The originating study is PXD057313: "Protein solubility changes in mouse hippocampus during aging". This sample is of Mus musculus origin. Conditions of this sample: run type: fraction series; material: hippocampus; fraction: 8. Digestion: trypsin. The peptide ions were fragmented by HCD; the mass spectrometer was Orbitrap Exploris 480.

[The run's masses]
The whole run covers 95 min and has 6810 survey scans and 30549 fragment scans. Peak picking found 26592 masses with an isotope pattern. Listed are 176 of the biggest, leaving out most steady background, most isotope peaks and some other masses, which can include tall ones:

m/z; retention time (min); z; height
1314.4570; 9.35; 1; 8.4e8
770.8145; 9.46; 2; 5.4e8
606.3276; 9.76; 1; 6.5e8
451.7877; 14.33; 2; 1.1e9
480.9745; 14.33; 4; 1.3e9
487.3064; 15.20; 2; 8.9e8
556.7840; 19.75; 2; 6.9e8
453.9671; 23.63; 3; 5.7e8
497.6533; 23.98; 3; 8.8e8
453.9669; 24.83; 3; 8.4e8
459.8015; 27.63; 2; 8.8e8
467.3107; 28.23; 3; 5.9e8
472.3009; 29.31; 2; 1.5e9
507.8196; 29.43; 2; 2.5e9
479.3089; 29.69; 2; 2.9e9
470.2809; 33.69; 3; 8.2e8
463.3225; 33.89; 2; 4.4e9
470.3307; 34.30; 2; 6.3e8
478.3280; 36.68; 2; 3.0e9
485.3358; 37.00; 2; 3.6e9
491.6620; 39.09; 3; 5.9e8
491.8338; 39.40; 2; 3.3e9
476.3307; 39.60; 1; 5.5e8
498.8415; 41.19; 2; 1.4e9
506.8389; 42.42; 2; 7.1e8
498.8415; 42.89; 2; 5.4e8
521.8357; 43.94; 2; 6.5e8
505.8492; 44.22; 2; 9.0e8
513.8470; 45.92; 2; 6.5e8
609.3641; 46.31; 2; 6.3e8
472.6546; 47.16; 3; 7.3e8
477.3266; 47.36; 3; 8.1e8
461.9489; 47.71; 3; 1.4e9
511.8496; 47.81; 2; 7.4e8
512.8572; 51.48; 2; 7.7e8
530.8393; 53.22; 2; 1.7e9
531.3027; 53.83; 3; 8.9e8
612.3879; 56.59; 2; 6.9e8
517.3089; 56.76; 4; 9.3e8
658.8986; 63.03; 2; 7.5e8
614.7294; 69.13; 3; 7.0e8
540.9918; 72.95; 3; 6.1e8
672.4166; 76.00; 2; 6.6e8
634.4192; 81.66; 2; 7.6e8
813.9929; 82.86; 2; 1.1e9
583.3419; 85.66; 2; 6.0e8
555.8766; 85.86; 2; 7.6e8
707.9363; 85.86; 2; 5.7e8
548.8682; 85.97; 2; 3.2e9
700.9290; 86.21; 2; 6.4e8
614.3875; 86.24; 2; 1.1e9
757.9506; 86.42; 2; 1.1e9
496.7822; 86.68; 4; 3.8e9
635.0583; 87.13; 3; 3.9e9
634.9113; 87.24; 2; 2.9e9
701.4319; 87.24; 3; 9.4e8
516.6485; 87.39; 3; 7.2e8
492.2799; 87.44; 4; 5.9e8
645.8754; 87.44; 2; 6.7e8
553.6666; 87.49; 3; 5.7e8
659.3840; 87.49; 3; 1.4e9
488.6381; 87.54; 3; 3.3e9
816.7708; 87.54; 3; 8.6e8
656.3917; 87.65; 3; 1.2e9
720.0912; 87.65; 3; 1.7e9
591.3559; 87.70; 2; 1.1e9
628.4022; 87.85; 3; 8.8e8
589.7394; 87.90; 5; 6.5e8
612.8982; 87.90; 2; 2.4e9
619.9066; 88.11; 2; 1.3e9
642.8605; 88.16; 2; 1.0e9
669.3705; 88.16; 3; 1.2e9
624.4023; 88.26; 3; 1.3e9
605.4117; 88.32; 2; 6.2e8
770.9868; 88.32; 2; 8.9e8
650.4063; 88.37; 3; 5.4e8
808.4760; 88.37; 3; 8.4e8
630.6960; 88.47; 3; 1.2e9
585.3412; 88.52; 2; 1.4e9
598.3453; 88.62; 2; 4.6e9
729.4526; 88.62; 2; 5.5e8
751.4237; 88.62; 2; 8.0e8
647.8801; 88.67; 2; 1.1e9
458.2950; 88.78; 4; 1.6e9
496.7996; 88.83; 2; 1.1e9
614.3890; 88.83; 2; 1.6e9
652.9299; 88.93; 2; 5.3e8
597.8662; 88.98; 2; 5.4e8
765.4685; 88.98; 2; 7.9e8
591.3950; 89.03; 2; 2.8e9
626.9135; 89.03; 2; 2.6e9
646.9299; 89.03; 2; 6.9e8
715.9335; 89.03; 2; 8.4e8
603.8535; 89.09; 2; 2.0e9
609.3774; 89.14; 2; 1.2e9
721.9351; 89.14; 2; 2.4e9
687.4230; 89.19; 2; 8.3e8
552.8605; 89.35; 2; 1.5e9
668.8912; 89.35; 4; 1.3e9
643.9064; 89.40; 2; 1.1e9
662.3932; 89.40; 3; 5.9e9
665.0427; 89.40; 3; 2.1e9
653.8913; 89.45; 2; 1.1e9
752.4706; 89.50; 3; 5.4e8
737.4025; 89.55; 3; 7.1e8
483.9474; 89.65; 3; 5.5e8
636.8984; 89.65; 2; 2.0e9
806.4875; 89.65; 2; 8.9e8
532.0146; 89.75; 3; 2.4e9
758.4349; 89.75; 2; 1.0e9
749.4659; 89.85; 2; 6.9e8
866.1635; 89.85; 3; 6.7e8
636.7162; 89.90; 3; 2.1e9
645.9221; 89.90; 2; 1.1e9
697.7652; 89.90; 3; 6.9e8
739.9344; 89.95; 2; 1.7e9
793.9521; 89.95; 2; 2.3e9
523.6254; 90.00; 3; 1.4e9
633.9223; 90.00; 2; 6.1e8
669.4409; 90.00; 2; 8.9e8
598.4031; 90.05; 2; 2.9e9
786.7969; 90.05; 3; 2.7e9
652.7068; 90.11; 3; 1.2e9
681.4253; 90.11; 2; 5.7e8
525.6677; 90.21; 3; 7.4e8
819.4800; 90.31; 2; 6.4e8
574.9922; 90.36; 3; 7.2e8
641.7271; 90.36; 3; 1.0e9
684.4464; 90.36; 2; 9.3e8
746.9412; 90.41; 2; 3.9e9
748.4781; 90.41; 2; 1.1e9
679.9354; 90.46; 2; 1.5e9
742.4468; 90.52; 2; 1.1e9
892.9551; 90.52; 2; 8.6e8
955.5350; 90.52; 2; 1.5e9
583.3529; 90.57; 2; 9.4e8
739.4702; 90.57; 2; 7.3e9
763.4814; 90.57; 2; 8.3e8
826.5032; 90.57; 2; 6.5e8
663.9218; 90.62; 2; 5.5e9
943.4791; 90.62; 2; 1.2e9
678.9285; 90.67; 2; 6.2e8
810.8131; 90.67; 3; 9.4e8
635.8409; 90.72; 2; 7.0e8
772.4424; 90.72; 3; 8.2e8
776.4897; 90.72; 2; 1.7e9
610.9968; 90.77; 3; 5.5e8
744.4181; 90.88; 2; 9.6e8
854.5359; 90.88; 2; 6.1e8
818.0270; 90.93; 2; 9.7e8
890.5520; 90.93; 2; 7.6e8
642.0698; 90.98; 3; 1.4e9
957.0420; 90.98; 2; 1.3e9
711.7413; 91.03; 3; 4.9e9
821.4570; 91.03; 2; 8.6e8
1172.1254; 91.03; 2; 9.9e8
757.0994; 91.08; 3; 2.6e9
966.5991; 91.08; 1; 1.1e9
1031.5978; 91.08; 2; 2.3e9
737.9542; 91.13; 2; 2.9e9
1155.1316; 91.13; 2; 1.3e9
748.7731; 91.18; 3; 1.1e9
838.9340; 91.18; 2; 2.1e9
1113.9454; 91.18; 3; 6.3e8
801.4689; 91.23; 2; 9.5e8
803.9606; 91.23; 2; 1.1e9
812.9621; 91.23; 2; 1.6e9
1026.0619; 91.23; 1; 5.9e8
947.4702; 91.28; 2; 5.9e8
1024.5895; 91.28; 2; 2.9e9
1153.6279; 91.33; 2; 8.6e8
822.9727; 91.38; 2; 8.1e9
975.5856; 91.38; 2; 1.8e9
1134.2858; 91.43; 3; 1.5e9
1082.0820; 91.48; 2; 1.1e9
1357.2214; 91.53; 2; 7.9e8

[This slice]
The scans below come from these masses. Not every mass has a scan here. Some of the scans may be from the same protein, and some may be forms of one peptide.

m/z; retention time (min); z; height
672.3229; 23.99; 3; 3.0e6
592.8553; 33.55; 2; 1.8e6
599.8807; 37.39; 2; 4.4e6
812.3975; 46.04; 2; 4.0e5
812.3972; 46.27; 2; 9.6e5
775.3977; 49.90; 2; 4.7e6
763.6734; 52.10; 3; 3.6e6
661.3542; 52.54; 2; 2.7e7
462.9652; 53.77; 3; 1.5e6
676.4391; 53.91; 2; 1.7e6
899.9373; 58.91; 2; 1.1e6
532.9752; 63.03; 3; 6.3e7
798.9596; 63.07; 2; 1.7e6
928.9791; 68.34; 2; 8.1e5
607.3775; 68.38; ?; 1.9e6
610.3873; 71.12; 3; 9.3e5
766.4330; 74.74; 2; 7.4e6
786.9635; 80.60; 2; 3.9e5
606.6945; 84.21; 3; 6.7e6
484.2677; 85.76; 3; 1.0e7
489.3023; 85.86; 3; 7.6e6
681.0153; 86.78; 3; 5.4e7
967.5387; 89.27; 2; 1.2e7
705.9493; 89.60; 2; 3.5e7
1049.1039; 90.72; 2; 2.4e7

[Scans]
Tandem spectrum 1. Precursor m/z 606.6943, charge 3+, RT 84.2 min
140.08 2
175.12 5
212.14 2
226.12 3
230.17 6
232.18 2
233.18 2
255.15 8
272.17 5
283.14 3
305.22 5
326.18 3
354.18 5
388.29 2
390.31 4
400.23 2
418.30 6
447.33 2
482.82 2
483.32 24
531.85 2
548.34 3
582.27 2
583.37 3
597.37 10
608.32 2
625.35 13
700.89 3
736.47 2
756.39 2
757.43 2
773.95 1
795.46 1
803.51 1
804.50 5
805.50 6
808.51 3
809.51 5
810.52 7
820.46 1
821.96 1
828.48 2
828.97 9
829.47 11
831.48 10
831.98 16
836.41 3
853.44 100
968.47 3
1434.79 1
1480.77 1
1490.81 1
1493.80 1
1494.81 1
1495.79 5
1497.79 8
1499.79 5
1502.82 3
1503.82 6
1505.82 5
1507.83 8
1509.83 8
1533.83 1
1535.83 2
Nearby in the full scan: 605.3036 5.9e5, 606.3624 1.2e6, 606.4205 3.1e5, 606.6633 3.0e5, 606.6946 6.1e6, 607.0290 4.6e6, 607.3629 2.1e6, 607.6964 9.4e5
Fragment matches: 175.12 [y1 +R], 272.17 [y2 +P], 400.23 [y4 +GA], 625.35 [y6 +PQ], 756.39 [y7 +M], 853.44 [y8 +P], 968.47 [y9 +D], 700.89 [y10++ +K[TMTpro]], 418.30 [b1 +[TMTpro]-I], 483.32 [b3++ +K[TMTpro]D], 531.85 [b4++ +P], 597.37 [b5++ +M], 773.95 [b9++], 255.15 [y2-NH3], 326.18 [y3-NH3], 608.32 [y6-NH3], 836.41 [y8-NH3], 390.31 [a1], 226.12 [internal PQ], 283.14 [internal PQG], 354.18 [internal PQGA], 548.34 [internal K[TMTpro]D], 582.27 [internal PMPQGA], 305.22 [cleaved tag]
Peptide candidates:
1. [TMTpro]-IK[TMTpro]DPMPQGAPR | 0.99
From: Phosphatidylinositol 3,4,5-trisphosphate-dependent Rac exchanger 1 protein (Prex1, Q69ZK0)

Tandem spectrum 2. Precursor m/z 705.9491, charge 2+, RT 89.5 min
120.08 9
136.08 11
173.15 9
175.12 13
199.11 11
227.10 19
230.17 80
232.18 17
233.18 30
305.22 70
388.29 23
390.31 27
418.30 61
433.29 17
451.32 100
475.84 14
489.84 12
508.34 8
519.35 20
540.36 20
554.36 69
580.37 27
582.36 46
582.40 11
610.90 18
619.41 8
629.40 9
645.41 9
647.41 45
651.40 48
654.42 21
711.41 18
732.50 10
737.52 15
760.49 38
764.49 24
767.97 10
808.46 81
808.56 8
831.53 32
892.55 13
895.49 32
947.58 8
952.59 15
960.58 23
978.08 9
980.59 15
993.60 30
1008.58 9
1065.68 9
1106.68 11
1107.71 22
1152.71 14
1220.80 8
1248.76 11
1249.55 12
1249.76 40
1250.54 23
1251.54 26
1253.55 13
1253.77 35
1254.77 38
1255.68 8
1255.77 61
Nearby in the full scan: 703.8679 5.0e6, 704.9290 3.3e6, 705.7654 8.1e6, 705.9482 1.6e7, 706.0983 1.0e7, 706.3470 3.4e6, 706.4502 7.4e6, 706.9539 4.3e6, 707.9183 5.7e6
Fragment matches: 451.32 [y1 +K[TMTpro]], 580.37 [y2 +E], 651.40 [y3 +A], 764.49 [y4 +L], 892.55 [y5 +Q], 993.60 [y6 +T], 418.30 [b1 +[TMTpro]-L], 519.35 [b2 +T], 647.41 [b3 +Q], 760.49 [b4 +L], 831.53 [b5 +A], 960.58 [b6 +E], 629.40 [b3-H2O], 390.31 [a1], 619.41 [a3], 732.50 [a4], 305.22 [cleaved tag]
Peptide candidates:
1. [TMTpro]-LTQLAEK[TMTpro] | 0.80
2. [TMTpro]-ITQLAEK[TMTpro] | 0.20
Mass alone cannot separate the I and L versions.
From: Receptor-type tyrosine-protein phosphatase zeta (Ptprz1, B9EKR1)

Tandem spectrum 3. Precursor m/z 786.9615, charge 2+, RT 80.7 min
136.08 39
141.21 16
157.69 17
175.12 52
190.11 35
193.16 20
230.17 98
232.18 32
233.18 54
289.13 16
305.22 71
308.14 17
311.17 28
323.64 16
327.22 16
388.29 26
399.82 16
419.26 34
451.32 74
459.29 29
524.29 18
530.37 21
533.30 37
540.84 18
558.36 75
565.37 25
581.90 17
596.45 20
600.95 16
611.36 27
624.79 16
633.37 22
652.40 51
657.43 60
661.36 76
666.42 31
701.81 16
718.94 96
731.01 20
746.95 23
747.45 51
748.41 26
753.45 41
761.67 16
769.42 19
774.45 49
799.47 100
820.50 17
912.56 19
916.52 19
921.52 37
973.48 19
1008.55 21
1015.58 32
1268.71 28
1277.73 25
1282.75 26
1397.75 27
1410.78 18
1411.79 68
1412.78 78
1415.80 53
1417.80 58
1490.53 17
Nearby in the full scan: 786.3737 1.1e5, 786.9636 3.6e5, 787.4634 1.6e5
Fragment matches: 451.32 [y1 +K[TMTpro]], 565.37 [y2 +N], 652.40 [y3 +S], 799.47 [y4 +F], 912.56 [y5 +I], 419.26 [b1 +[TMTpro]-N], 533.30 [b2 +N], 661.36 [b3 +Q], 774.45 [b4 +I], 921.52 [b5 +F], 1008.55 [b6 +S], 633.37 [a3], 305.22 [cleaved tag]
Peptide candidates:
1. [TMTpro]-NNQIFSNK[TMTpro] | 0.99
From: F-box only protein 10 (Fbxo10, Q7TQF2)

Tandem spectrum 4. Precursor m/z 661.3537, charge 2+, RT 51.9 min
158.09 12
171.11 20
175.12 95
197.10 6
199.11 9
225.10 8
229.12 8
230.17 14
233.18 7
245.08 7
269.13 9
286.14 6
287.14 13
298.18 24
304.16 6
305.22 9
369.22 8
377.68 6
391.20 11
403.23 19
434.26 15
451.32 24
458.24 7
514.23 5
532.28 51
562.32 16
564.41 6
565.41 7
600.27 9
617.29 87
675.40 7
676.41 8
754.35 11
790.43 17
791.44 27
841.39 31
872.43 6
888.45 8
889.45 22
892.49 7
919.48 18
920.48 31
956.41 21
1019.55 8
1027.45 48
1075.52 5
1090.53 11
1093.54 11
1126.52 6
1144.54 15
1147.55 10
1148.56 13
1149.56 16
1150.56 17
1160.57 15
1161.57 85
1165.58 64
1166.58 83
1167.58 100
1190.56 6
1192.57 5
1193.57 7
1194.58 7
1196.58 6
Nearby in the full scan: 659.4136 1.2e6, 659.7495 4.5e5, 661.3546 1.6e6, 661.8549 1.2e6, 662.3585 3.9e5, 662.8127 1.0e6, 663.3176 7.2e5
Fragment matches: 175.12 [y1 +R], 304.16 [y2 +E], 403.23 [y3 +V], 532.28 [y4 +E], 888.45 [y7 +QLD], 434.26 [b1 +[TMTpro]-E], 562.32 [b2 +Q], 675.40 [b3 +L], 790.43 [b4 +D], 919.48 [b5 +E], 158.09 [y1-NH3], 287.14 [y2-NH3], 305.22 [cleaved tag]
Peptide candidates:
1. [TMTpro]-EQLDEVER | 0.99
From: Intersectin-1 (Itsn1, Q9Z0R4)

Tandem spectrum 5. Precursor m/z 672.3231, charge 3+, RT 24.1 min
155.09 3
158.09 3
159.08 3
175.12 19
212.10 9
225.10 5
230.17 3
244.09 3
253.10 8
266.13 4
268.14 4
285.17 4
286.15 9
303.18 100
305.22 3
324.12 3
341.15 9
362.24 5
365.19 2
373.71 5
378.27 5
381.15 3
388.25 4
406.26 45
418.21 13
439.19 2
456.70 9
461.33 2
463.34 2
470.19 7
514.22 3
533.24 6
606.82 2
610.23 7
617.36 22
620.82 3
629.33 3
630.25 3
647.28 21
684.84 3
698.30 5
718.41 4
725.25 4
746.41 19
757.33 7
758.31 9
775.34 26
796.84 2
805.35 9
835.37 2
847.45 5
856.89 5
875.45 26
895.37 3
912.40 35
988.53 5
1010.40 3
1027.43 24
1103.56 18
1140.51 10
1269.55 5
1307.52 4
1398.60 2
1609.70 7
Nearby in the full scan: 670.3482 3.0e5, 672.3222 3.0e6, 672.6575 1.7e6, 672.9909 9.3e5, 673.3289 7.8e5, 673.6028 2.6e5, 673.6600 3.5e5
Fragment matches: 175.12 [y1 +R], 303.18 [y2 +Q], 418.21 [y3 +D], 533.24 [y4 +D], 647.28 [y5 +N], 775.34 [y6 +Q], 912.40 [y7 +H], 456.70 [y7++], 1027.43 [y8 +D], 514.22 [y8++], 1140.51 [y9 +I], 1269.55 [y10 +E], 1398.60 [y11 +E], 1609.70 [y13 +PN], 805.35 [y13++], 406.26 [b1 +[TMTpro]-T], 617.36 [b3 +PN], 746.41 [b4 +E], 875.45 [b5 +E], 988.53 [b6 +I], 1103.56 [b7 +D], 620.82 [b8++ +H], 684.84 [b9++ +Q], 856.89 [b12++ +NDD], 158.09 [y1-NH3], 285.17 [y2-H2O], 286.15 [y2-NH3], 630.25 [y5-NH3], 757.33 [y6-H2O], 758.31 [y6-NH3], 895.37 [y7-NH3], 1010.40 [y8-NH3], 796.84 [y13-NH3++], 378.27 [a1], 718.41 [a4], 847.45 [a5], 212.10 [internal PN], 225.10 [internal DH-CO], 244.09 [internal NE], 253.10 [internal DH], 266.13 [internal HQ], 341.15 [internal PNE], 381.15 [internal DHQ], 470.19 [internal PNEE], 698.30 [internal PNEEID], 305.22 [cleaved tag]
Peptide candidates:
1. [TMTpro]-TPNEEIDHQNDDQR | 0.99
From: Dedicator of cytokinesis protein 7 (Dock7, Q8R1A4)

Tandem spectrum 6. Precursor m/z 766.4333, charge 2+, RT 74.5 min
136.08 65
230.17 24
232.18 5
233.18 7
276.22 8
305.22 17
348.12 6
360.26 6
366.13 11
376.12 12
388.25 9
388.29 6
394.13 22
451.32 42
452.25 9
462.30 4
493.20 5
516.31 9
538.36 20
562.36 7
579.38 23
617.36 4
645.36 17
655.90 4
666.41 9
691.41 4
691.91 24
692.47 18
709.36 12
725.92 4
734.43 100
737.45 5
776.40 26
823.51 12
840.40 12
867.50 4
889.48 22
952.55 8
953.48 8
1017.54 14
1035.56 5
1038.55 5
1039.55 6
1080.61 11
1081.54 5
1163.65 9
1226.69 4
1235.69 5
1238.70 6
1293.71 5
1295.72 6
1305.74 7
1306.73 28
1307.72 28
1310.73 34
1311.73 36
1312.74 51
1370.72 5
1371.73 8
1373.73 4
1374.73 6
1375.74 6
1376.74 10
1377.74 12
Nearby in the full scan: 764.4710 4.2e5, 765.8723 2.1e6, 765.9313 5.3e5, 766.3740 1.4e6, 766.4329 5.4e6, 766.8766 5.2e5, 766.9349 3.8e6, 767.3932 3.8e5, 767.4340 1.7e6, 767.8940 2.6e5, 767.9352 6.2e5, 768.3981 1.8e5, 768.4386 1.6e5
Fragment matches: 451.32 [y1 +K[TMTpro]], 579.38 [y2 +Q], 692.47 [y3 +L], 823.51 [y4 +M], 952.55 [y5 +E], 1080.61 [y6 +Q], 452.25 [b1 +[TMTpro]-M[Oxidation]], 709.36 [b3 +QE], 840.40 [b4 +M], 953.48 [b5 +L], 1081.54 [b6 +Q], 562.36 [y2-NH3], 516.31 [b2-CH4SO], 645.36 [b3-CH4SO], 776.40 [b4-CH4SO], 889.48 [b5-CH4SO], 1017.54 [b6-CH4SO], 734.43 [prec-CH4SO++], 305.22 [cleaved tag]
Peptide candidates:
1. [TMTpro]-M[Oxidation]QEMLQK[TMTpro] | 0.99
From: Septin-5 (Septin5, Q9Z2Q6)

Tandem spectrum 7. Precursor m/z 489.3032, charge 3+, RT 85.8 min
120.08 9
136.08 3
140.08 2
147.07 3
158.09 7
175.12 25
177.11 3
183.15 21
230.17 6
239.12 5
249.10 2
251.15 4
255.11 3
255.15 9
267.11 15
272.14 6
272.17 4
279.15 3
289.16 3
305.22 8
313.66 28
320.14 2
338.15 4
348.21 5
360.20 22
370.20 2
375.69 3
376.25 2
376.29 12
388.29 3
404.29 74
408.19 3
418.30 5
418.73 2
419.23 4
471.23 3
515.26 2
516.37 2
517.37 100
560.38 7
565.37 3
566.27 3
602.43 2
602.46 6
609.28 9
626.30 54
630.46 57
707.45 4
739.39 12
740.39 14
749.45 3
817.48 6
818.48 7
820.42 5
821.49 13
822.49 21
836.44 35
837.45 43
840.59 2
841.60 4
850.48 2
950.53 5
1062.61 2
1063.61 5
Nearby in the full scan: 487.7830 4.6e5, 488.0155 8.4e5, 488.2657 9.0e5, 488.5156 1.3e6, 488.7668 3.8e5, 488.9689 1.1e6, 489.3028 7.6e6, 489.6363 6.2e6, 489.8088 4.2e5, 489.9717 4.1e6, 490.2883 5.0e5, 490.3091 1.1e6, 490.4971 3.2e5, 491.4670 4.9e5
Fragment matches: 175.12 [y1 +R], 289.16 [y2 +N], 360.20 [y3 +A], 626.30 [y5 +HE], 313.66 [y5++], 739.39 [y6 +I], 370.20 [y6++], 836.44 [y7 +P], 418.73 [y7++], 1062.61 [y9 +LI], 404.29 [b1 +[TMTpro]-V], 517.37 [b2 +L], 630.46 [b3 +I], 840.59 [b5 +PI], 158.09 [y1-NH3], 272.14 [y2-NH3], 471.23 [y4-H2O], 609.28 [y5-NH3], 376.29 [a1], 602.46 [a3], 239.12 [internal HE-CO], 249.10 [internal HE-H2O], 251.15 [internal IH], 267.11 [internal HE], 320.14 [internal HEA-H2O], 338.15 [internal HEA], 348.21 [internal PIH], 305.22 [cleaved tag]
Peptide candidates:
1. [TMTpro]-VLIPIHEANR | 0.99
From: Dedicator of cytokinesis protein 7 (Dock7, Q8R1A4)

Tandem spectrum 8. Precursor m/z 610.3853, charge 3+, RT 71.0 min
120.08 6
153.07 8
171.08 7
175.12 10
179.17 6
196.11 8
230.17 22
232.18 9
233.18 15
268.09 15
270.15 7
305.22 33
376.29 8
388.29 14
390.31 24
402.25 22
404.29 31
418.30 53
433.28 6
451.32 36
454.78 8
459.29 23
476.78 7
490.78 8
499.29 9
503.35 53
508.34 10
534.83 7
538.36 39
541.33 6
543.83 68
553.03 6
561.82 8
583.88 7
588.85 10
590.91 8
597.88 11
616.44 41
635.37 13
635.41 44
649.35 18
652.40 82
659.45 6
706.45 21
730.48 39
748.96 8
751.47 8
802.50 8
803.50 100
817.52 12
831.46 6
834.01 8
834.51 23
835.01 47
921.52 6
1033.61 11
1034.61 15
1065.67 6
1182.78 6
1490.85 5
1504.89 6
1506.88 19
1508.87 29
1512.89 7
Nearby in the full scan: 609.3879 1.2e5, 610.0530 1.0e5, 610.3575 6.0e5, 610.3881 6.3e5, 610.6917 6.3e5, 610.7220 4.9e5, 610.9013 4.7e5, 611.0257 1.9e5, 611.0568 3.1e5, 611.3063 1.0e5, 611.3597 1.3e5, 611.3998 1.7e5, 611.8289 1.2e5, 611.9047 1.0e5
Fragment matches: 451.32 [y1 +K[TMTpro]], 538.36 [y2 +S], 635.41 [y3 +P], 590.91 [y5++ +K[TMTpro]L], 433.28 [b1 +[TMTpro]-Q], 649.35 [b3 +TD], 541.33 [b4++ +K[TMTpro]], 597.88 [b5++ +L], 730.48 [y4-H2O], 305.22 [cleaved tag]
Peptide candidates:
1. [TMTpro]-QTDK[TMTpro]LPSK[TMTpro] | 0.99
From: DNA topoisomerase 2-beta (Top2b, Q64511)

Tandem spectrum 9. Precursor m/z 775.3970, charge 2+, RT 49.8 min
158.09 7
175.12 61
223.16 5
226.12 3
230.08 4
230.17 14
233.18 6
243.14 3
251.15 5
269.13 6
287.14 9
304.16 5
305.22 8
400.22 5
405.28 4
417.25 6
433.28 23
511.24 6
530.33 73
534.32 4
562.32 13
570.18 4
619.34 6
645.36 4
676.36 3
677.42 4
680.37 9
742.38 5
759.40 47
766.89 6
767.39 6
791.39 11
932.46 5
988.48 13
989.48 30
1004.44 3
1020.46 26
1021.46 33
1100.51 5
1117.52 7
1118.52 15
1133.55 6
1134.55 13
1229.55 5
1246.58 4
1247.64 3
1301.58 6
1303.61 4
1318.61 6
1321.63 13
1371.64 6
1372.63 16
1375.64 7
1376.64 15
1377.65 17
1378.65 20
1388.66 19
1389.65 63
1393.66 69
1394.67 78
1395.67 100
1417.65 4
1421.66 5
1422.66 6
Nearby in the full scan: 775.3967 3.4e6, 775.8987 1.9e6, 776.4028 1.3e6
Fragment matches: 175.12 [y1 +R], 304.16 [y2 +E], 417.25 [y3 +I], 530.33 [y4 +L], 645.36 [y5 +D], 759.40 [y6 +N], 988.48 [y9 +GGD], 1117.52 [y10 +E], 433.28 [b1 +[TMTpro]-Q], 562.32 [b2 +E], 619.34 [b3 +G], 676.36 [b4 +G], 791.39 [b5 +D], 1020.46 [b7 +ND], 1133.55 [b8 +L], 158.09 [y1-NH3], 287.14 [y2-NH3], 400.22 [y3-NH3], 742.38 [y6-NH3], 405.28 [a1], 534.32 [a2], 230.08 [internal GGD], 305.22 [cleaved tag], 1021.46 [b7 M+1]
Peptide candidates:
1. [TMTpro]-QEGGDNDLIER | 0.99
From: Adenylosuccinate lyase (Adsl, P54822)

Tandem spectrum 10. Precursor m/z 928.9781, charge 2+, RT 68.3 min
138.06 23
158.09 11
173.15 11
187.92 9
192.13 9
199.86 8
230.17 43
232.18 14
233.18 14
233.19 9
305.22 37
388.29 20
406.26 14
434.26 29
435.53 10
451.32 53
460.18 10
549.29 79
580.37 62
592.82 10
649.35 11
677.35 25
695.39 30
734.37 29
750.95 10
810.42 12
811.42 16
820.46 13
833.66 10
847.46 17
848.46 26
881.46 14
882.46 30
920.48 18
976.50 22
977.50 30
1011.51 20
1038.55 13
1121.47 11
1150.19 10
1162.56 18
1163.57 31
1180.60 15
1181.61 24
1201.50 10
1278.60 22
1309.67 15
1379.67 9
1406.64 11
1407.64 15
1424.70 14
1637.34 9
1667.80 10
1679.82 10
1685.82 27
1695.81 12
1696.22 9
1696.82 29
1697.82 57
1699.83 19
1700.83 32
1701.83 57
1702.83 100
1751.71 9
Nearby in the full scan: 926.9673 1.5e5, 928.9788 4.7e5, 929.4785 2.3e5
Fragment matches: 451.32 [y1 +K[TMTpro]], 580.37 [y2 +E], 695.39 [y3 +D], 810.42 [y4 +D], 881.46 [y5 +A], 1180.60 [y8 +GLE], 434.26 [b1 +[TMTpro]-E], 549.29 [b2 +D], 677.35 [b3 +Q], 734.37 [b4 +G], 847.46 [b5 +L], 976.50 [b6 +E], 1162.56 [b8 +AD], 1406.64 [b10 +DE], 406.26 [a1], 649.35 [a3], 305.22 [cleaved tag], 1407.64 [b10 M+1]
Peptide candidates:
1. [TMTpro]-EDQGLEADDEK[TMTpro] | 0.99
From: Isoform 3 of Rab GTPase-activating protein 1-like (Rabgap1l, A6H6A9-3) (or a close relative)

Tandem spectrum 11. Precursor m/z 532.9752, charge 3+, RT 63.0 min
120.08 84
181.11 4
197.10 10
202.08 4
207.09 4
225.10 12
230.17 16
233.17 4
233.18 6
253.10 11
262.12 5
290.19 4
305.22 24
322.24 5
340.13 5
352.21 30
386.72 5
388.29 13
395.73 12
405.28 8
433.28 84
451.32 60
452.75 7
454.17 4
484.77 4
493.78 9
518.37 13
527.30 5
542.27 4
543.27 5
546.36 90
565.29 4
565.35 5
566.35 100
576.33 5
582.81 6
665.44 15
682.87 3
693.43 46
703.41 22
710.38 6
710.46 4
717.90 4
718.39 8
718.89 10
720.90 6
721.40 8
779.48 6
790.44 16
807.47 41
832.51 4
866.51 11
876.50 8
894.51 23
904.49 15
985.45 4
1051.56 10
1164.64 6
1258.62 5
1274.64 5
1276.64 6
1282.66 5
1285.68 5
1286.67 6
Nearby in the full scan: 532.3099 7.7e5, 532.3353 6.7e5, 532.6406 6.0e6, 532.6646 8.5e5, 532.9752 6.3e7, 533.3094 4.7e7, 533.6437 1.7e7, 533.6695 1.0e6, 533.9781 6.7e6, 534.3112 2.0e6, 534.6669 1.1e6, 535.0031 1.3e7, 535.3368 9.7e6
Fragment matches: 451.32 [y1 +K[TMTpro]], 566.35 [y2 +D], 703.41 [y3 +H], 352.21 [y3++], 790.44 [y4 +S], 395.73 [y4++], 904.49 [y5 +N], 452.75 [y5++], 1051.56 [y6 +F], 1164.64 [y7 +L], 433.28 [b1 +[TMTpro]-Q], 546.36 [b2 +L], 693.43 [b3 +F], 807.47 [b4 +N], 894.51 [b5 +S], 386.72 [y4-H2O++], 876.50 [b5-H2O], 565.29 [b7-NH3++], 405.28 [a1], 518.37 [a2], 665.44 [a3], 779.48 [a4], 866.51 [a5], 527.30 [prec-NH3+++], 197.10 [internal SH-CO], 202.08 [internal NS], 207.09 [internal SH-H2O], 225.10 [internal SH], 253.10 [internal HD], 262.12 [internal FN], 340.13 [internal SHD], 454.17 [internal NSHD], 120.08 [immonium F], 305.22 [cleaved tag]
Peptide candidates:
1. [TMTpro]-QLFNSHDK[TMTpro] | 0.99
From: Intersectin-1 (Itsn1, Q9Z0R4)

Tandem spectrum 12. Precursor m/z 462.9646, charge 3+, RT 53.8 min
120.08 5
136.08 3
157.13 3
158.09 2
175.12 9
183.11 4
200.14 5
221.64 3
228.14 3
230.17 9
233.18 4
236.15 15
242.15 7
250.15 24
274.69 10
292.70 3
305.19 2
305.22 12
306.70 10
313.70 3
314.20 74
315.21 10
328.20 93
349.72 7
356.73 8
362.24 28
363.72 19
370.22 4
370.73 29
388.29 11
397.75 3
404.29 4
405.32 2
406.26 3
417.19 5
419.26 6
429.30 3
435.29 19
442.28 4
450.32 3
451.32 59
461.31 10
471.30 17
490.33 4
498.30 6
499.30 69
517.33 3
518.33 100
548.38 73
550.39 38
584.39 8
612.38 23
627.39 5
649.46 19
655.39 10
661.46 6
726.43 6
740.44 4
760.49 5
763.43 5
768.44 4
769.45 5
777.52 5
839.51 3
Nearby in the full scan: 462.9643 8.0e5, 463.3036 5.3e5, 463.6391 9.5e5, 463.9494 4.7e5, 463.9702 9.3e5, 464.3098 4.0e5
Fragment matches: 451.32 [y1 +K[TMTpro]], 548.38 [y2 +P], 274.69 [y2++], 661.46 [y3 +L], 404.29 [b1 +[TMTpro]-V], 461.31 [b2 +G], 518.33 [b3 +G], 655.39 [b4 +H], 328.20 [b4++], 726.43 [b5 +A], 363.72 [b5++], 839.51 [b6 +L], 490.33 [a3], 627.39 [a4], 305.22 [cleaved tag]
Peptide candidates:
1. [TMTpro]-VGGHALPK[TMTpro] | 0.99
From: Conserved oligomeric Golgi complex subunit 1 (Cog1, Q9Z160)
Likely also present: [TMTpro]-GHLQVVK[TMTpro], 3+, precursor 463.64. Ions: 499.30 [b2], 550.39 [y2], 612.38 [b3], 649.46 [y3], 740.44 [b4], 777.52 [y4]

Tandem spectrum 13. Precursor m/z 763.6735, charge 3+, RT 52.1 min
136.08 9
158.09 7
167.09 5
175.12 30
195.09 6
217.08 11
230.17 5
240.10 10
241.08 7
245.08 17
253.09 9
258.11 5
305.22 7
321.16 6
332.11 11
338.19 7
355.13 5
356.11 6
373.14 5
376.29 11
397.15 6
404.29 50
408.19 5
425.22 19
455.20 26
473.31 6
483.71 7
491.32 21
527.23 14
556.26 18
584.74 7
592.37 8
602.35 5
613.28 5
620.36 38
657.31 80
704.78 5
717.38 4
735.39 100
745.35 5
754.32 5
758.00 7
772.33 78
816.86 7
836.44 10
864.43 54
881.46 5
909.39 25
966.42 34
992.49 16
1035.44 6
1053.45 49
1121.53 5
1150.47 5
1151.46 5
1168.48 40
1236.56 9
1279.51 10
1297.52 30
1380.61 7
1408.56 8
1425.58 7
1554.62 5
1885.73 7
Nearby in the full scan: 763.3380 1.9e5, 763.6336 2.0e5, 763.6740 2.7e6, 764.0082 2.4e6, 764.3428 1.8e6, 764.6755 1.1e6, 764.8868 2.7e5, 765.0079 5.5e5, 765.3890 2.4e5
Fragment matches: 175.12 [y1 +R], 338.19 [y2 +Y], 425.22 [y3 +S], 556.26 [y4 +M], 657.31 [y5 +T], 772.33 [y6 +D], 909.39 [y7 +H], 455.20 [y7++], 966.42 [y8 +G], 483.71 [y8++], 1053.45 [y9 +S], 527.23 [y9++], 1168.48 [y10 +D], 584.74 [y10++], 1297.52 [y11 +E], 1425.58 [y12 +Q], 1554.62 [y13 +E], 1885.73 [y16 +SED], 404.29 [b1 +[TMTpro]-V], 491.32 [b2 +S], 620.36 [b3 +E], 735.39 [b4 +D], 864.43 [b5 +E], 992.49 [b6 +Q], 1121.53 [b7 +E], 1236.56 [b8 +D], 1380.61 [b10 +SG], 816.86 [b12++ +HD], 158.09 [y1-NH3], 321.16 [y2-NH3], 408.19 [y3-NH3], 754.32 [y6-H2O], 1035.44 [y9-H2O], 1150.47 [y10-H2O], 1151.46 [y10-NH3], 1279.51 [y11-H2O], 1408.56 [y12-NH3], 704.78 [y12-NH3++], 473.31 [b2-H2O], 602.35 [b3-H2O], 717.38 [b4-H2O], 376.29 [a1], 592.37 [a3], 836.44 [a5], 758.00 [prec-NH3+++], 167.09 [internal GH-CO], 195.09 [internal GH], 217.08 [internal SE], 240.10 [internal EQ-H2O], 245.08 [internal ED], 253.09 [internal HD], 258.11 [internal EQ], 332.11 [internal SED], 355.13 [internal DEQ-H2O], 373.14 [internal DEQ], 397.15 [internal DSGH], 136.08 [immonium Y], 305.22 [cleaved tag]
Peptide candidates:
1. [TMTpro]-VSEDEQEDSGHDTMSYR | 0.99
From: Phosphatidylinositol 3,4,5-trisphosphate-dependent Rac exchanger 1 protein (Prex1, Q69ZK0)

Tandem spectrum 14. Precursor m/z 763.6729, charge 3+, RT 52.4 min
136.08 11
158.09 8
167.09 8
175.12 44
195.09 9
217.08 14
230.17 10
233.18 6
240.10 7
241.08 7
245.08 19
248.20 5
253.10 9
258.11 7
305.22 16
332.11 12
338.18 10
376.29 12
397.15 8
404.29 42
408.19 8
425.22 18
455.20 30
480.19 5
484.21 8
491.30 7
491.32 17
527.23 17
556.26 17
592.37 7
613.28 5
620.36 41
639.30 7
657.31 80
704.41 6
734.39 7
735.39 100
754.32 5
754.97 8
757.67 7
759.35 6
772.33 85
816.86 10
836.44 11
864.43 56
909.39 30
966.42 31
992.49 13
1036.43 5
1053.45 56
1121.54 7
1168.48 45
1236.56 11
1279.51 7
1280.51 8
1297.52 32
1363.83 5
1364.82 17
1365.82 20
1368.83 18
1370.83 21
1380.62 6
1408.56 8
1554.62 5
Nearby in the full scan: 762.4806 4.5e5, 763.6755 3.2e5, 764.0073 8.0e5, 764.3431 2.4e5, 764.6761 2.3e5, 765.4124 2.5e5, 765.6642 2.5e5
Same precursor as scan 13 and at about the same time. Shared peaks include that scan's y7, y7++, y8, y9, y9++, y10, y11 and y13.
Fragment matches: 175.12 [y1 +R], 338.18 [y2 +Y], 425.22 [y3 +S], 556.26 [y4 +M], 657.31 [y5 +T], 772.33 [y6 +D], 909.39 [y7 +H], 455.20 [y7++], 966.42 [y8 +G], 1053.45 [y9 +S], 527.23 [y9++], 1168.48 [y10 +D], 1297.52 [y11 +E], 1554.62 [y13 +EQ], 404.29 [b1 +[TMTpro]-V], 491.32 [b2 +S], 620.36 [b3 +E], 735.39 [b4 +D], 864.43 [b5 +E], 992.49 [b6 +Q], 1121.54 [b7 +E], 1236.56 [b8 +D], 1380.62 [b10 +SG], 759.35 [b11++ +H], 816.86 [b12++ +D], 158.09 [y1-NH3], 408.19 [y3-NH3], 639.30 [y5-H2O], 754.32 [y6-H2O], 1036.43 [y9-NH3], 1279.51 [y11-H2O], 1408.56 [y12-NH3], 376.29 [a1], 592.37 [a3], 836.44 [a5], 757.67 [prec-H2O+++], 167.09 [internal GH-CO], 195.09 [internal GH], 217.08 [internal SE], 240.10 [internal EQ-H2O], 245.08 [internal ED], 253.10 [internal HD], 258.11 [internal EQ], 332.11 [internal SED], 397.15 [internal DSGH], 136.08 [immonium Y], 305.22 [cleaved tag], 1280.51 [y11-H2O M+1]
Peptide candidates:
1. [TMTpro]-VSEDEQEDSGHDTMSYR | 0.99
From: Phosphatidylinositol 3,4,5-trisphosphate-dependent Rac exchanger 1 protein (Prex1, Q69ZK0)

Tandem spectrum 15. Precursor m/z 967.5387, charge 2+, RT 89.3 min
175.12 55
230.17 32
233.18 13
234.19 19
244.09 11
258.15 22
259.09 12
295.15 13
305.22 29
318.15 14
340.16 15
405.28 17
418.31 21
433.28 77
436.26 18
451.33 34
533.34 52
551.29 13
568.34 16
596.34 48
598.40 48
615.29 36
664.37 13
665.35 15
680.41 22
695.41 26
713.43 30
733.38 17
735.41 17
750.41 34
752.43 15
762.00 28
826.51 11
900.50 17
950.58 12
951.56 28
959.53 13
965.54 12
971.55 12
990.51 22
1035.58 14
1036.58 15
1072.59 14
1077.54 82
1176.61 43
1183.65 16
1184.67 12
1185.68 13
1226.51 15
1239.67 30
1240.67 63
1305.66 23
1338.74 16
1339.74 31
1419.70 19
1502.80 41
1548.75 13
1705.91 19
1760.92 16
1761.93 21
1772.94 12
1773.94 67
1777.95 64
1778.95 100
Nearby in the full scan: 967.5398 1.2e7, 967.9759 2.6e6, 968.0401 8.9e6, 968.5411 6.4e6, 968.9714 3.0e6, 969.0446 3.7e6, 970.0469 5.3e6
Fragment matches: 175.12 [y1 +R], 750.41 [y6], 1035.58 [y9 +ATL], 1239.67 [y11 +GF], 1338.74 [y12 +V], 433.28 [b1 +[TMTpro]-Q], 596.34 [b2 +Y], 695.41 [b3 +V], 752.43 [b4 +G], 1184.67 [b8], 295.15 [y2-NH3], 733.38 [y6-NH3], 735.41 [b4-NH3], 405.28 [a1], 568.34 [a2], 340.16 [internal PNQ], 305.22 [cleaved tag], 1036.58 [y9 M+1], 1185.68 [b8 M+1]
Peptide candidates:
1. [TMTpro]-QYVGFATLPNQVHR | 0.99
From: Septin-5 (Septin5, Q9Z2Q6)

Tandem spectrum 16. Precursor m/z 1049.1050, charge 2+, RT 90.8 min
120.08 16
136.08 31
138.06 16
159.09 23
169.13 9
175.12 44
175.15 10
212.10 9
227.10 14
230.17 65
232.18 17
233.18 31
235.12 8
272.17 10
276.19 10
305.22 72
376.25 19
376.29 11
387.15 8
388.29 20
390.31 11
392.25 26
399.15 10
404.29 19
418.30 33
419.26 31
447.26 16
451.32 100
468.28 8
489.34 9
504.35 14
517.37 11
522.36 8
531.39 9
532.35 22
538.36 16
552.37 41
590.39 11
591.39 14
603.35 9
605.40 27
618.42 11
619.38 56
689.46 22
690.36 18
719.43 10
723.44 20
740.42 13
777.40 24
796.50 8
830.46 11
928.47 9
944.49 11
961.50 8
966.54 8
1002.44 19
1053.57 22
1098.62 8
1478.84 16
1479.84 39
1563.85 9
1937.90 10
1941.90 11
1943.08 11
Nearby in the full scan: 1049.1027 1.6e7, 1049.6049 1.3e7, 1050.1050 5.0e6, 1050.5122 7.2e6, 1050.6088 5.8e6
Fragment matches: 451.32 [y1 +K[TMTpro]], 552.37 [y2 +T], 796.50 [y4 +MI], 1098.62 [y7 +SSQ], 1478.84 [y11], 419.26 [b1 +[TMTpro]-N], 532.35 [b2 +L], 619.38 [b3 +S], 504.35 [a2], 591.39 [a3], 305.22 [cleaved tag]
Peptide candidates:
1. [TMTpro]-NLSPPSVSSQMITK[TMTpro] | 0.85
From: RING finger protein 214 (Rnf214, Q8BFU3)

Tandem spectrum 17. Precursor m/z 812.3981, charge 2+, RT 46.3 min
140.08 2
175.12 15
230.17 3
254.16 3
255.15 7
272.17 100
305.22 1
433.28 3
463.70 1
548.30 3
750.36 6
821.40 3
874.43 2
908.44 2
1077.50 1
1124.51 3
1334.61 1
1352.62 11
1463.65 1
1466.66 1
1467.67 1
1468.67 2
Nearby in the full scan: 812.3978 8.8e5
Fragment matches: 175.12 [y1 +R], 272.17 [y2 +P], 874.43 [y8], 433.28 [b1 +[TMTpro]-Q], 548.30 [b2 +D], 750.36 [b4 +SD], 821.40 [b5 +A], 908.44 [b6 +S], 1124.51 [b8 +SE], 1352.62 [b10 +LD], 254.16 [y2-H2O], 255.15 [y2-NH3], 1334.61 [b10-H2O], 305.22 [cleaved tag]
Peptide candidates:
1. [TMTpro]-QDSDASSELDPR | 0.99
From: Voltage-gated inwardly rectifying potassium channel KCNH7 (Kcnh7, Q9ER47)

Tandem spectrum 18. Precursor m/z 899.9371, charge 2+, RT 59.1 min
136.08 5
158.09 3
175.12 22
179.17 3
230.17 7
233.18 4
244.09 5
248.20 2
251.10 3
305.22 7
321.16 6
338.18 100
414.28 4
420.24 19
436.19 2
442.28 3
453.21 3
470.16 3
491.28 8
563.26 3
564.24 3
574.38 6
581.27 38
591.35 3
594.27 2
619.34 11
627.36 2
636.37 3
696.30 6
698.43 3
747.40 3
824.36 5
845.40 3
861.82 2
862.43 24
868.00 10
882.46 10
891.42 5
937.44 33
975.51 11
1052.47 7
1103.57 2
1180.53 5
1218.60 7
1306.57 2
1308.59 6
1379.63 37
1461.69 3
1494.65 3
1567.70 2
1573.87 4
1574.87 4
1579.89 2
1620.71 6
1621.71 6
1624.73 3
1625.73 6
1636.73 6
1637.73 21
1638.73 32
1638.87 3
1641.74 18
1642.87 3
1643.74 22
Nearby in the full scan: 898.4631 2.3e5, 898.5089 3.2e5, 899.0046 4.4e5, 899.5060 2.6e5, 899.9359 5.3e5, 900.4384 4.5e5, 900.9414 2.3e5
Fragment matches: 175.12 [y1 +R], 338.18 [y2 +Y], 453.21 [y3 +D], 581.27 [y4 +Q], 696.30 [y5 +D], 824.36 [y6 +Q], 937.44 [y7 +L], 1052.47 [y8 +D], 1180.53 [y9 +Q], 1308.59 [y10 +Q], 1379.63 [y11 +A], 420.24 [b1 +[TMTpro]-D], 491.28 [b2 +A], 619.34 [b3 +Q], 747.40 [b4 +Q], 862.43 [b5 +D], 975.51 [b6 +L], 1103.57 [b7 +Q], 1218.60 [b8 +D], 1461.69 [b10 +QD], 158.09 [y1-NH3], 321.16 [y2-NH3], 436.19 [y3-NH3], 563.26 [y4-H2O], 564.24 [y4-NH3], 845.40 [b5-NH3], 591.35 [a3], 891.42 [prec-NH3++], 244.09 [internal QD], 136.08 [immonium Y], 305.22 [cleaved tag]
Peptide candidates:
1. [TMTpro]-DAQQDLQDQDYR | 0.99
From: RNA binding motif protein 6 (Rbm6, S4R1W5)

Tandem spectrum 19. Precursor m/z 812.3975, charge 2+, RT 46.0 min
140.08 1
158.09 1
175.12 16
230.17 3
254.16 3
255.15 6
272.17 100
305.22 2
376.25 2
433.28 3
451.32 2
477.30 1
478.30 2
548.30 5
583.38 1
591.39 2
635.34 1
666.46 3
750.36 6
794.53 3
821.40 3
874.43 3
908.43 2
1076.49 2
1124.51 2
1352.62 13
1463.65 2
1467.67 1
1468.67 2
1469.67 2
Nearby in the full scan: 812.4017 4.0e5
The same precursor as scan 17 and at about the same time. Shared peaks include scan 17's b4, b5, b6, b8, b10, y1, y2 and y8.
Fragment matches: 175.12 [y1 +R], 272.17 [y2 +P], 874.43 [y8], 1076.49 [y10 +SD], 433.28 [b1 +[TMTpro]-Q], 548.30 [b2 +D], 635.34 [b3 +S], 750.36 [b4 +D], 821.40 [b5 +A], 908.43 [b6 +S], 1124.51 [b8 +SE], 1352.62 [b10 +LD], 158.09 [y1-NH3], 254.16 [y2-H2O], 255.15 [y2-NH3], 305.22 [cleaved tag]
Peptide candidates:
1. [TMTpro]-QDSDASSELDPR | 0.99
From: Voltage-gated inwardly rectifying potassium channel KCNH7 (Kcnh7, Q9ER47)

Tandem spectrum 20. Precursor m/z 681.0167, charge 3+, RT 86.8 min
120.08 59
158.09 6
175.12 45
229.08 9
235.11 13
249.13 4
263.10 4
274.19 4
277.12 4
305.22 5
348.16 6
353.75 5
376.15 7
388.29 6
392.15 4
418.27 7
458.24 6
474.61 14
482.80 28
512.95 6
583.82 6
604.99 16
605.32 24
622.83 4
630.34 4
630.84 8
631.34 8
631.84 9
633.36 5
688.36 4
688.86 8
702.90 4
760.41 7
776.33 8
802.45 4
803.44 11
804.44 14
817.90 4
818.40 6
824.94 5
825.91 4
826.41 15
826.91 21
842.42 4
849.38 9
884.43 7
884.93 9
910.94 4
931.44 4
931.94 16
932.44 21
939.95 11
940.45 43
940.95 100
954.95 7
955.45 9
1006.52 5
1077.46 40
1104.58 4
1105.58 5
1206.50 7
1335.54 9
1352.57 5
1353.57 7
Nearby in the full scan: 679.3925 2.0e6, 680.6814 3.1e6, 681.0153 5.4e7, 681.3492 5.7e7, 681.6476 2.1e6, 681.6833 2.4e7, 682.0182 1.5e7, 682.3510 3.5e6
Fragment matches: 175.12 [y1 +R], 274.19 [y2 +V], 353.75 [y3++ +K[TMTpro]], 418.27 [y4++ +E], 482.80 [y5++ +E], 583.82 [y7++ +SD], 633.36 [y8++ +V], 604.99 [y12+++], 229.08 [b2 +[Acetyl]-AD], 376.15 [b3 +F], 776.33 [b6 +EDR], 1077.46 [b9 +VSD], 1206.50 [b10 +E], 1335.54 [b11 +E], 884.43 [b12++ +K[TMTpro]], 158.09 [y1-NH3], 702.90 [y9-NH3++], 760.41 [y10-NH3++], 824.94 [y11-NH3++], 348.16 [a3], 392.15 [internal DFE], 458.24 [internal DRVS], 120.08 [immonium F], 305.22 [cleaved tag], 605.32 [y12+++ M+1], 884.93 [b12++ M+1]
Peptide candidates:
1. [Acetyl]-ADFEDRVSDEEK[TMTpro]VR | 0.99
From: F-actin-capping protein subunit alpha-1 (Capza1, P47753)

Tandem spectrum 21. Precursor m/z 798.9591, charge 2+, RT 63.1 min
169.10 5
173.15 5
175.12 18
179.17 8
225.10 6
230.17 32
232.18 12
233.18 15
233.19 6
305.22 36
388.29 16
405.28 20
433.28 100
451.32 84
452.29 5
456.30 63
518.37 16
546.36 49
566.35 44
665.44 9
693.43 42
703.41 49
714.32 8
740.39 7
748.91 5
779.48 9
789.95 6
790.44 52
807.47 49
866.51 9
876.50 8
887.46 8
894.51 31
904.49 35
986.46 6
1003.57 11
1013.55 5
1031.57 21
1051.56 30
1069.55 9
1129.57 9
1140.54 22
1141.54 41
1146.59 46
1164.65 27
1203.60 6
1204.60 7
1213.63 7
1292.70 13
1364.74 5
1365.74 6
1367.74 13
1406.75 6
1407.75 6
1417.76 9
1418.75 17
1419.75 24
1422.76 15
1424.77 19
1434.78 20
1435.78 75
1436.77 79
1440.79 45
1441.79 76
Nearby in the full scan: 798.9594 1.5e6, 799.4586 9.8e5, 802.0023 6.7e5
The same neutral mass as scan 11, in a different charge state and at about the same time. The peaks in common include that scan's b5, y1, y2, y3, y4, y5, y6 and y7.
Fragment matches: 451.32 [y1 +K[TMTpro]], 566.35 [y2 +D], 703.41 [y3 +H], 790.44 [y4 +S], 904.49 [y5 +N], 1051.56 [y6 +F], 1164.65 [y7 +L], 433.28 [b1 +[TMTpro]-Q], 546.36 [b2 +L], 693.43 [b3 +F], 807.47 [b4 +N], 894.51 [b5 +S], 1031.57 [b6 +H], 1146.59 [b7 +D], 887.46 [y5-NH3], 876.50 [b5-H2O], 1013.55 [b6-H2O], 1129.57 [b7-NH3], 405.28 [a1], 518.37 [a2], 665.44 [a3], 779.48 [a4], 866.51 [a5], 1003.57 [a6], 789.95 [prec-H2O++], 225.10 [internal SH], 305.22 [cleaved tag]
Peptide candidates:
1. [TMTpro]-QLFNSHDK[TMTpro] | 0.99
From: Intersectin-1 (Itsn1, Q9Z0R4)

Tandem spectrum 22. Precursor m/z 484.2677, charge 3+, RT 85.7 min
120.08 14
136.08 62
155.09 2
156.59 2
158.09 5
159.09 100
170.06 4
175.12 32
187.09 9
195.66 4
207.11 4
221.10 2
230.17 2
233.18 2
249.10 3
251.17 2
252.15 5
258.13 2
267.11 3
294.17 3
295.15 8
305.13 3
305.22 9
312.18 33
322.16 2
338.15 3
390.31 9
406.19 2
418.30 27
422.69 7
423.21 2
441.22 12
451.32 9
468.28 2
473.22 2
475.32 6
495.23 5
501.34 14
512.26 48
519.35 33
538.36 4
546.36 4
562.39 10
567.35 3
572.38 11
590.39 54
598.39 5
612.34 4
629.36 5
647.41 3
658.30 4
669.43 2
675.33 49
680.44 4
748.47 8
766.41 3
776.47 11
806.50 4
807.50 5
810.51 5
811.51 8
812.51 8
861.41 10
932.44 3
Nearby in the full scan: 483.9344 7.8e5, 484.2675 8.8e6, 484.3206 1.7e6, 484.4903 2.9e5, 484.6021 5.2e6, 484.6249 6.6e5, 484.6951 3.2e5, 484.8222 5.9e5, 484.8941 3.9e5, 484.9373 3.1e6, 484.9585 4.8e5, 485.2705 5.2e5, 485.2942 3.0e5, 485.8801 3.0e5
Fragment matches: 175.12 [y1 +R], 312.18 [y2 +H], 156.59 [y2++], 441.22 [y3 +E], 512.26 [y4 +A], 675.33 [y5 +Y], 861.41 [y6 +W], 932.44 [y7 +A], 418.30 [b1 +[TMTpro]-I], 519.35 [b2 +T], 590.39 [b3 +A], 776.47 [b4 +W], 158.09 [y1-NH3], 294.17 [y2-H2O], 295.15 [y2-NH3], 423.21 [y3-H2O], 495.23 [y4-NH3], 658.30 [y5-NH3], 422.69 [y6-NH3++], 501.34 [b2-H2O], 572.38 [b3-H2O], 390.31 [a1], 562.39 [a3], 748.47 [a4], 249.10 [internal EH-H2O], 258.13 [internal AW], 267.11 [internal EH], 338.15 [internal AEH], 136.08 [immonium Y], 159.09 [immonium W], 305.22 [cleaved tag]
Peptide candidates:
1. [TMTpro]-ITAWYAEHR | 0.99
From: Merlin (Nf2, P46662)

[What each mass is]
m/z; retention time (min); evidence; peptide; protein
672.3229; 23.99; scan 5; [TMTpro]-TPNEEIDHQNDDQR; Dock7
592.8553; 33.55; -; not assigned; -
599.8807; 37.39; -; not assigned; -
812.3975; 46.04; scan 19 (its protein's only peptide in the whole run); [TMTpro]-QDSDASSELDPR; Kcnh7 (rests on one peptide)
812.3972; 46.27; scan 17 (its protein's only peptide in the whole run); [TMTpro]-QDSDASSELDPR; Kcnh7 (rests on one peptide)
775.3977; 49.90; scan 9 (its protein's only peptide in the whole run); [TMTpro]-QEGGDNDLIER; Adsl (rests on one peptide)
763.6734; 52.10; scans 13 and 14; [TMTpro]-VSEDEQEDSGHDTMSYR; Prex1
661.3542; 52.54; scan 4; [TMTpro]-EQLDEVER; Itsn1
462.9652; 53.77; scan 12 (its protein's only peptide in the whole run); [TMTpro]-VGGHALPK[TMTpro]; Cog1 (rests on one peptide)
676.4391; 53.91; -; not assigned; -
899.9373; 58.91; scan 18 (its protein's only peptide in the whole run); [TMTpro]-DAQQDLQDQDYR; Rbm6 (rests on one peptide)
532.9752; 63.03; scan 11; [TMTpro]-QLFNSHDK[TMTpro]; Itsn1
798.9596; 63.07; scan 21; [TMTpro]-QLFNSHDK[TMTpro]; Itsn1
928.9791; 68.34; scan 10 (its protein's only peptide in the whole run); [TMTpro]-EDQGLEADDEK[TMTpro]; Rabgap1l (or a close relative) (rests on one peptide)
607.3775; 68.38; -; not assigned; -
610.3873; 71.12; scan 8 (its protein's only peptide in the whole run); [TMTpro]-QTDK[TMTpro]LPSK[TMTpro]; Top2b (rests on one peptide)
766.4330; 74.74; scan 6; [TMTpro]-M[Oxidation]QEMLQK[TMTpro]; Septin5
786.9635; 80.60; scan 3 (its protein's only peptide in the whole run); [TMTpro]-NNQIFSNK[TMTpro]; Fbxo10 (rests on one peptide)
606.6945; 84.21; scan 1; [TMTpro]-IK[TMTpro]DPMPQGAPR; Prex1
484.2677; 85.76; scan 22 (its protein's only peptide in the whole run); [TMTpro]-ITAWYAEHR; Nf2 (rests on one peptide)
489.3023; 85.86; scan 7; [TMTpro]-VLIPIHEANR; Dock7
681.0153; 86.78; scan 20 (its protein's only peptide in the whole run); [Acetyl]-ADFEDRVSDEEK[TMTpro]VR; Capza1 (rests on one peptide)
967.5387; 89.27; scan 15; [TMTpro]-QYVGFATLPNQVHR; Septin5
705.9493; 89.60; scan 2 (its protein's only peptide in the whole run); [TMTpro]-LTQLAEK[TMTpro] (I or L uncertain); Ptprz1 (rests on one peptide)
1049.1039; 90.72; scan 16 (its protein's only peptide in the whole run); [TMTpro]-NLSPPSVSSQMITK[TMTpro]; Rnf214 (rests on one peptide)

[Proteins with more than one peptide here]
- Scans 1, 13 and 14: 2 peptides of Phosphatidylinositol 3,4,5-trisphosphate-dependent Rac exchanger 1 protein (Prex1, Q69ZK0). These scans cover residues 1142-1158 and 1627-1637 of its 1650 residues.
- Scans 4, 11 and 21: 2 peptides of Intersectin-1 (Itsn1, Q9Z0R4). These scans cover residues 227-234 and 583-590 of its 1714 residues.
- Scans 5 and 7: 2 peptides of Dedicator of cytokinesis protein 7 (Dock7, Q8R1A4). These scans cover residues 214-227 and 1790-1799 of its 2130 residues.
- Scans 6 and 15: 2 peptides of Septin-5 (Septin5, Q9Z2Q6). These scans cover residues 23-36 and 355-361 of its 369 residues.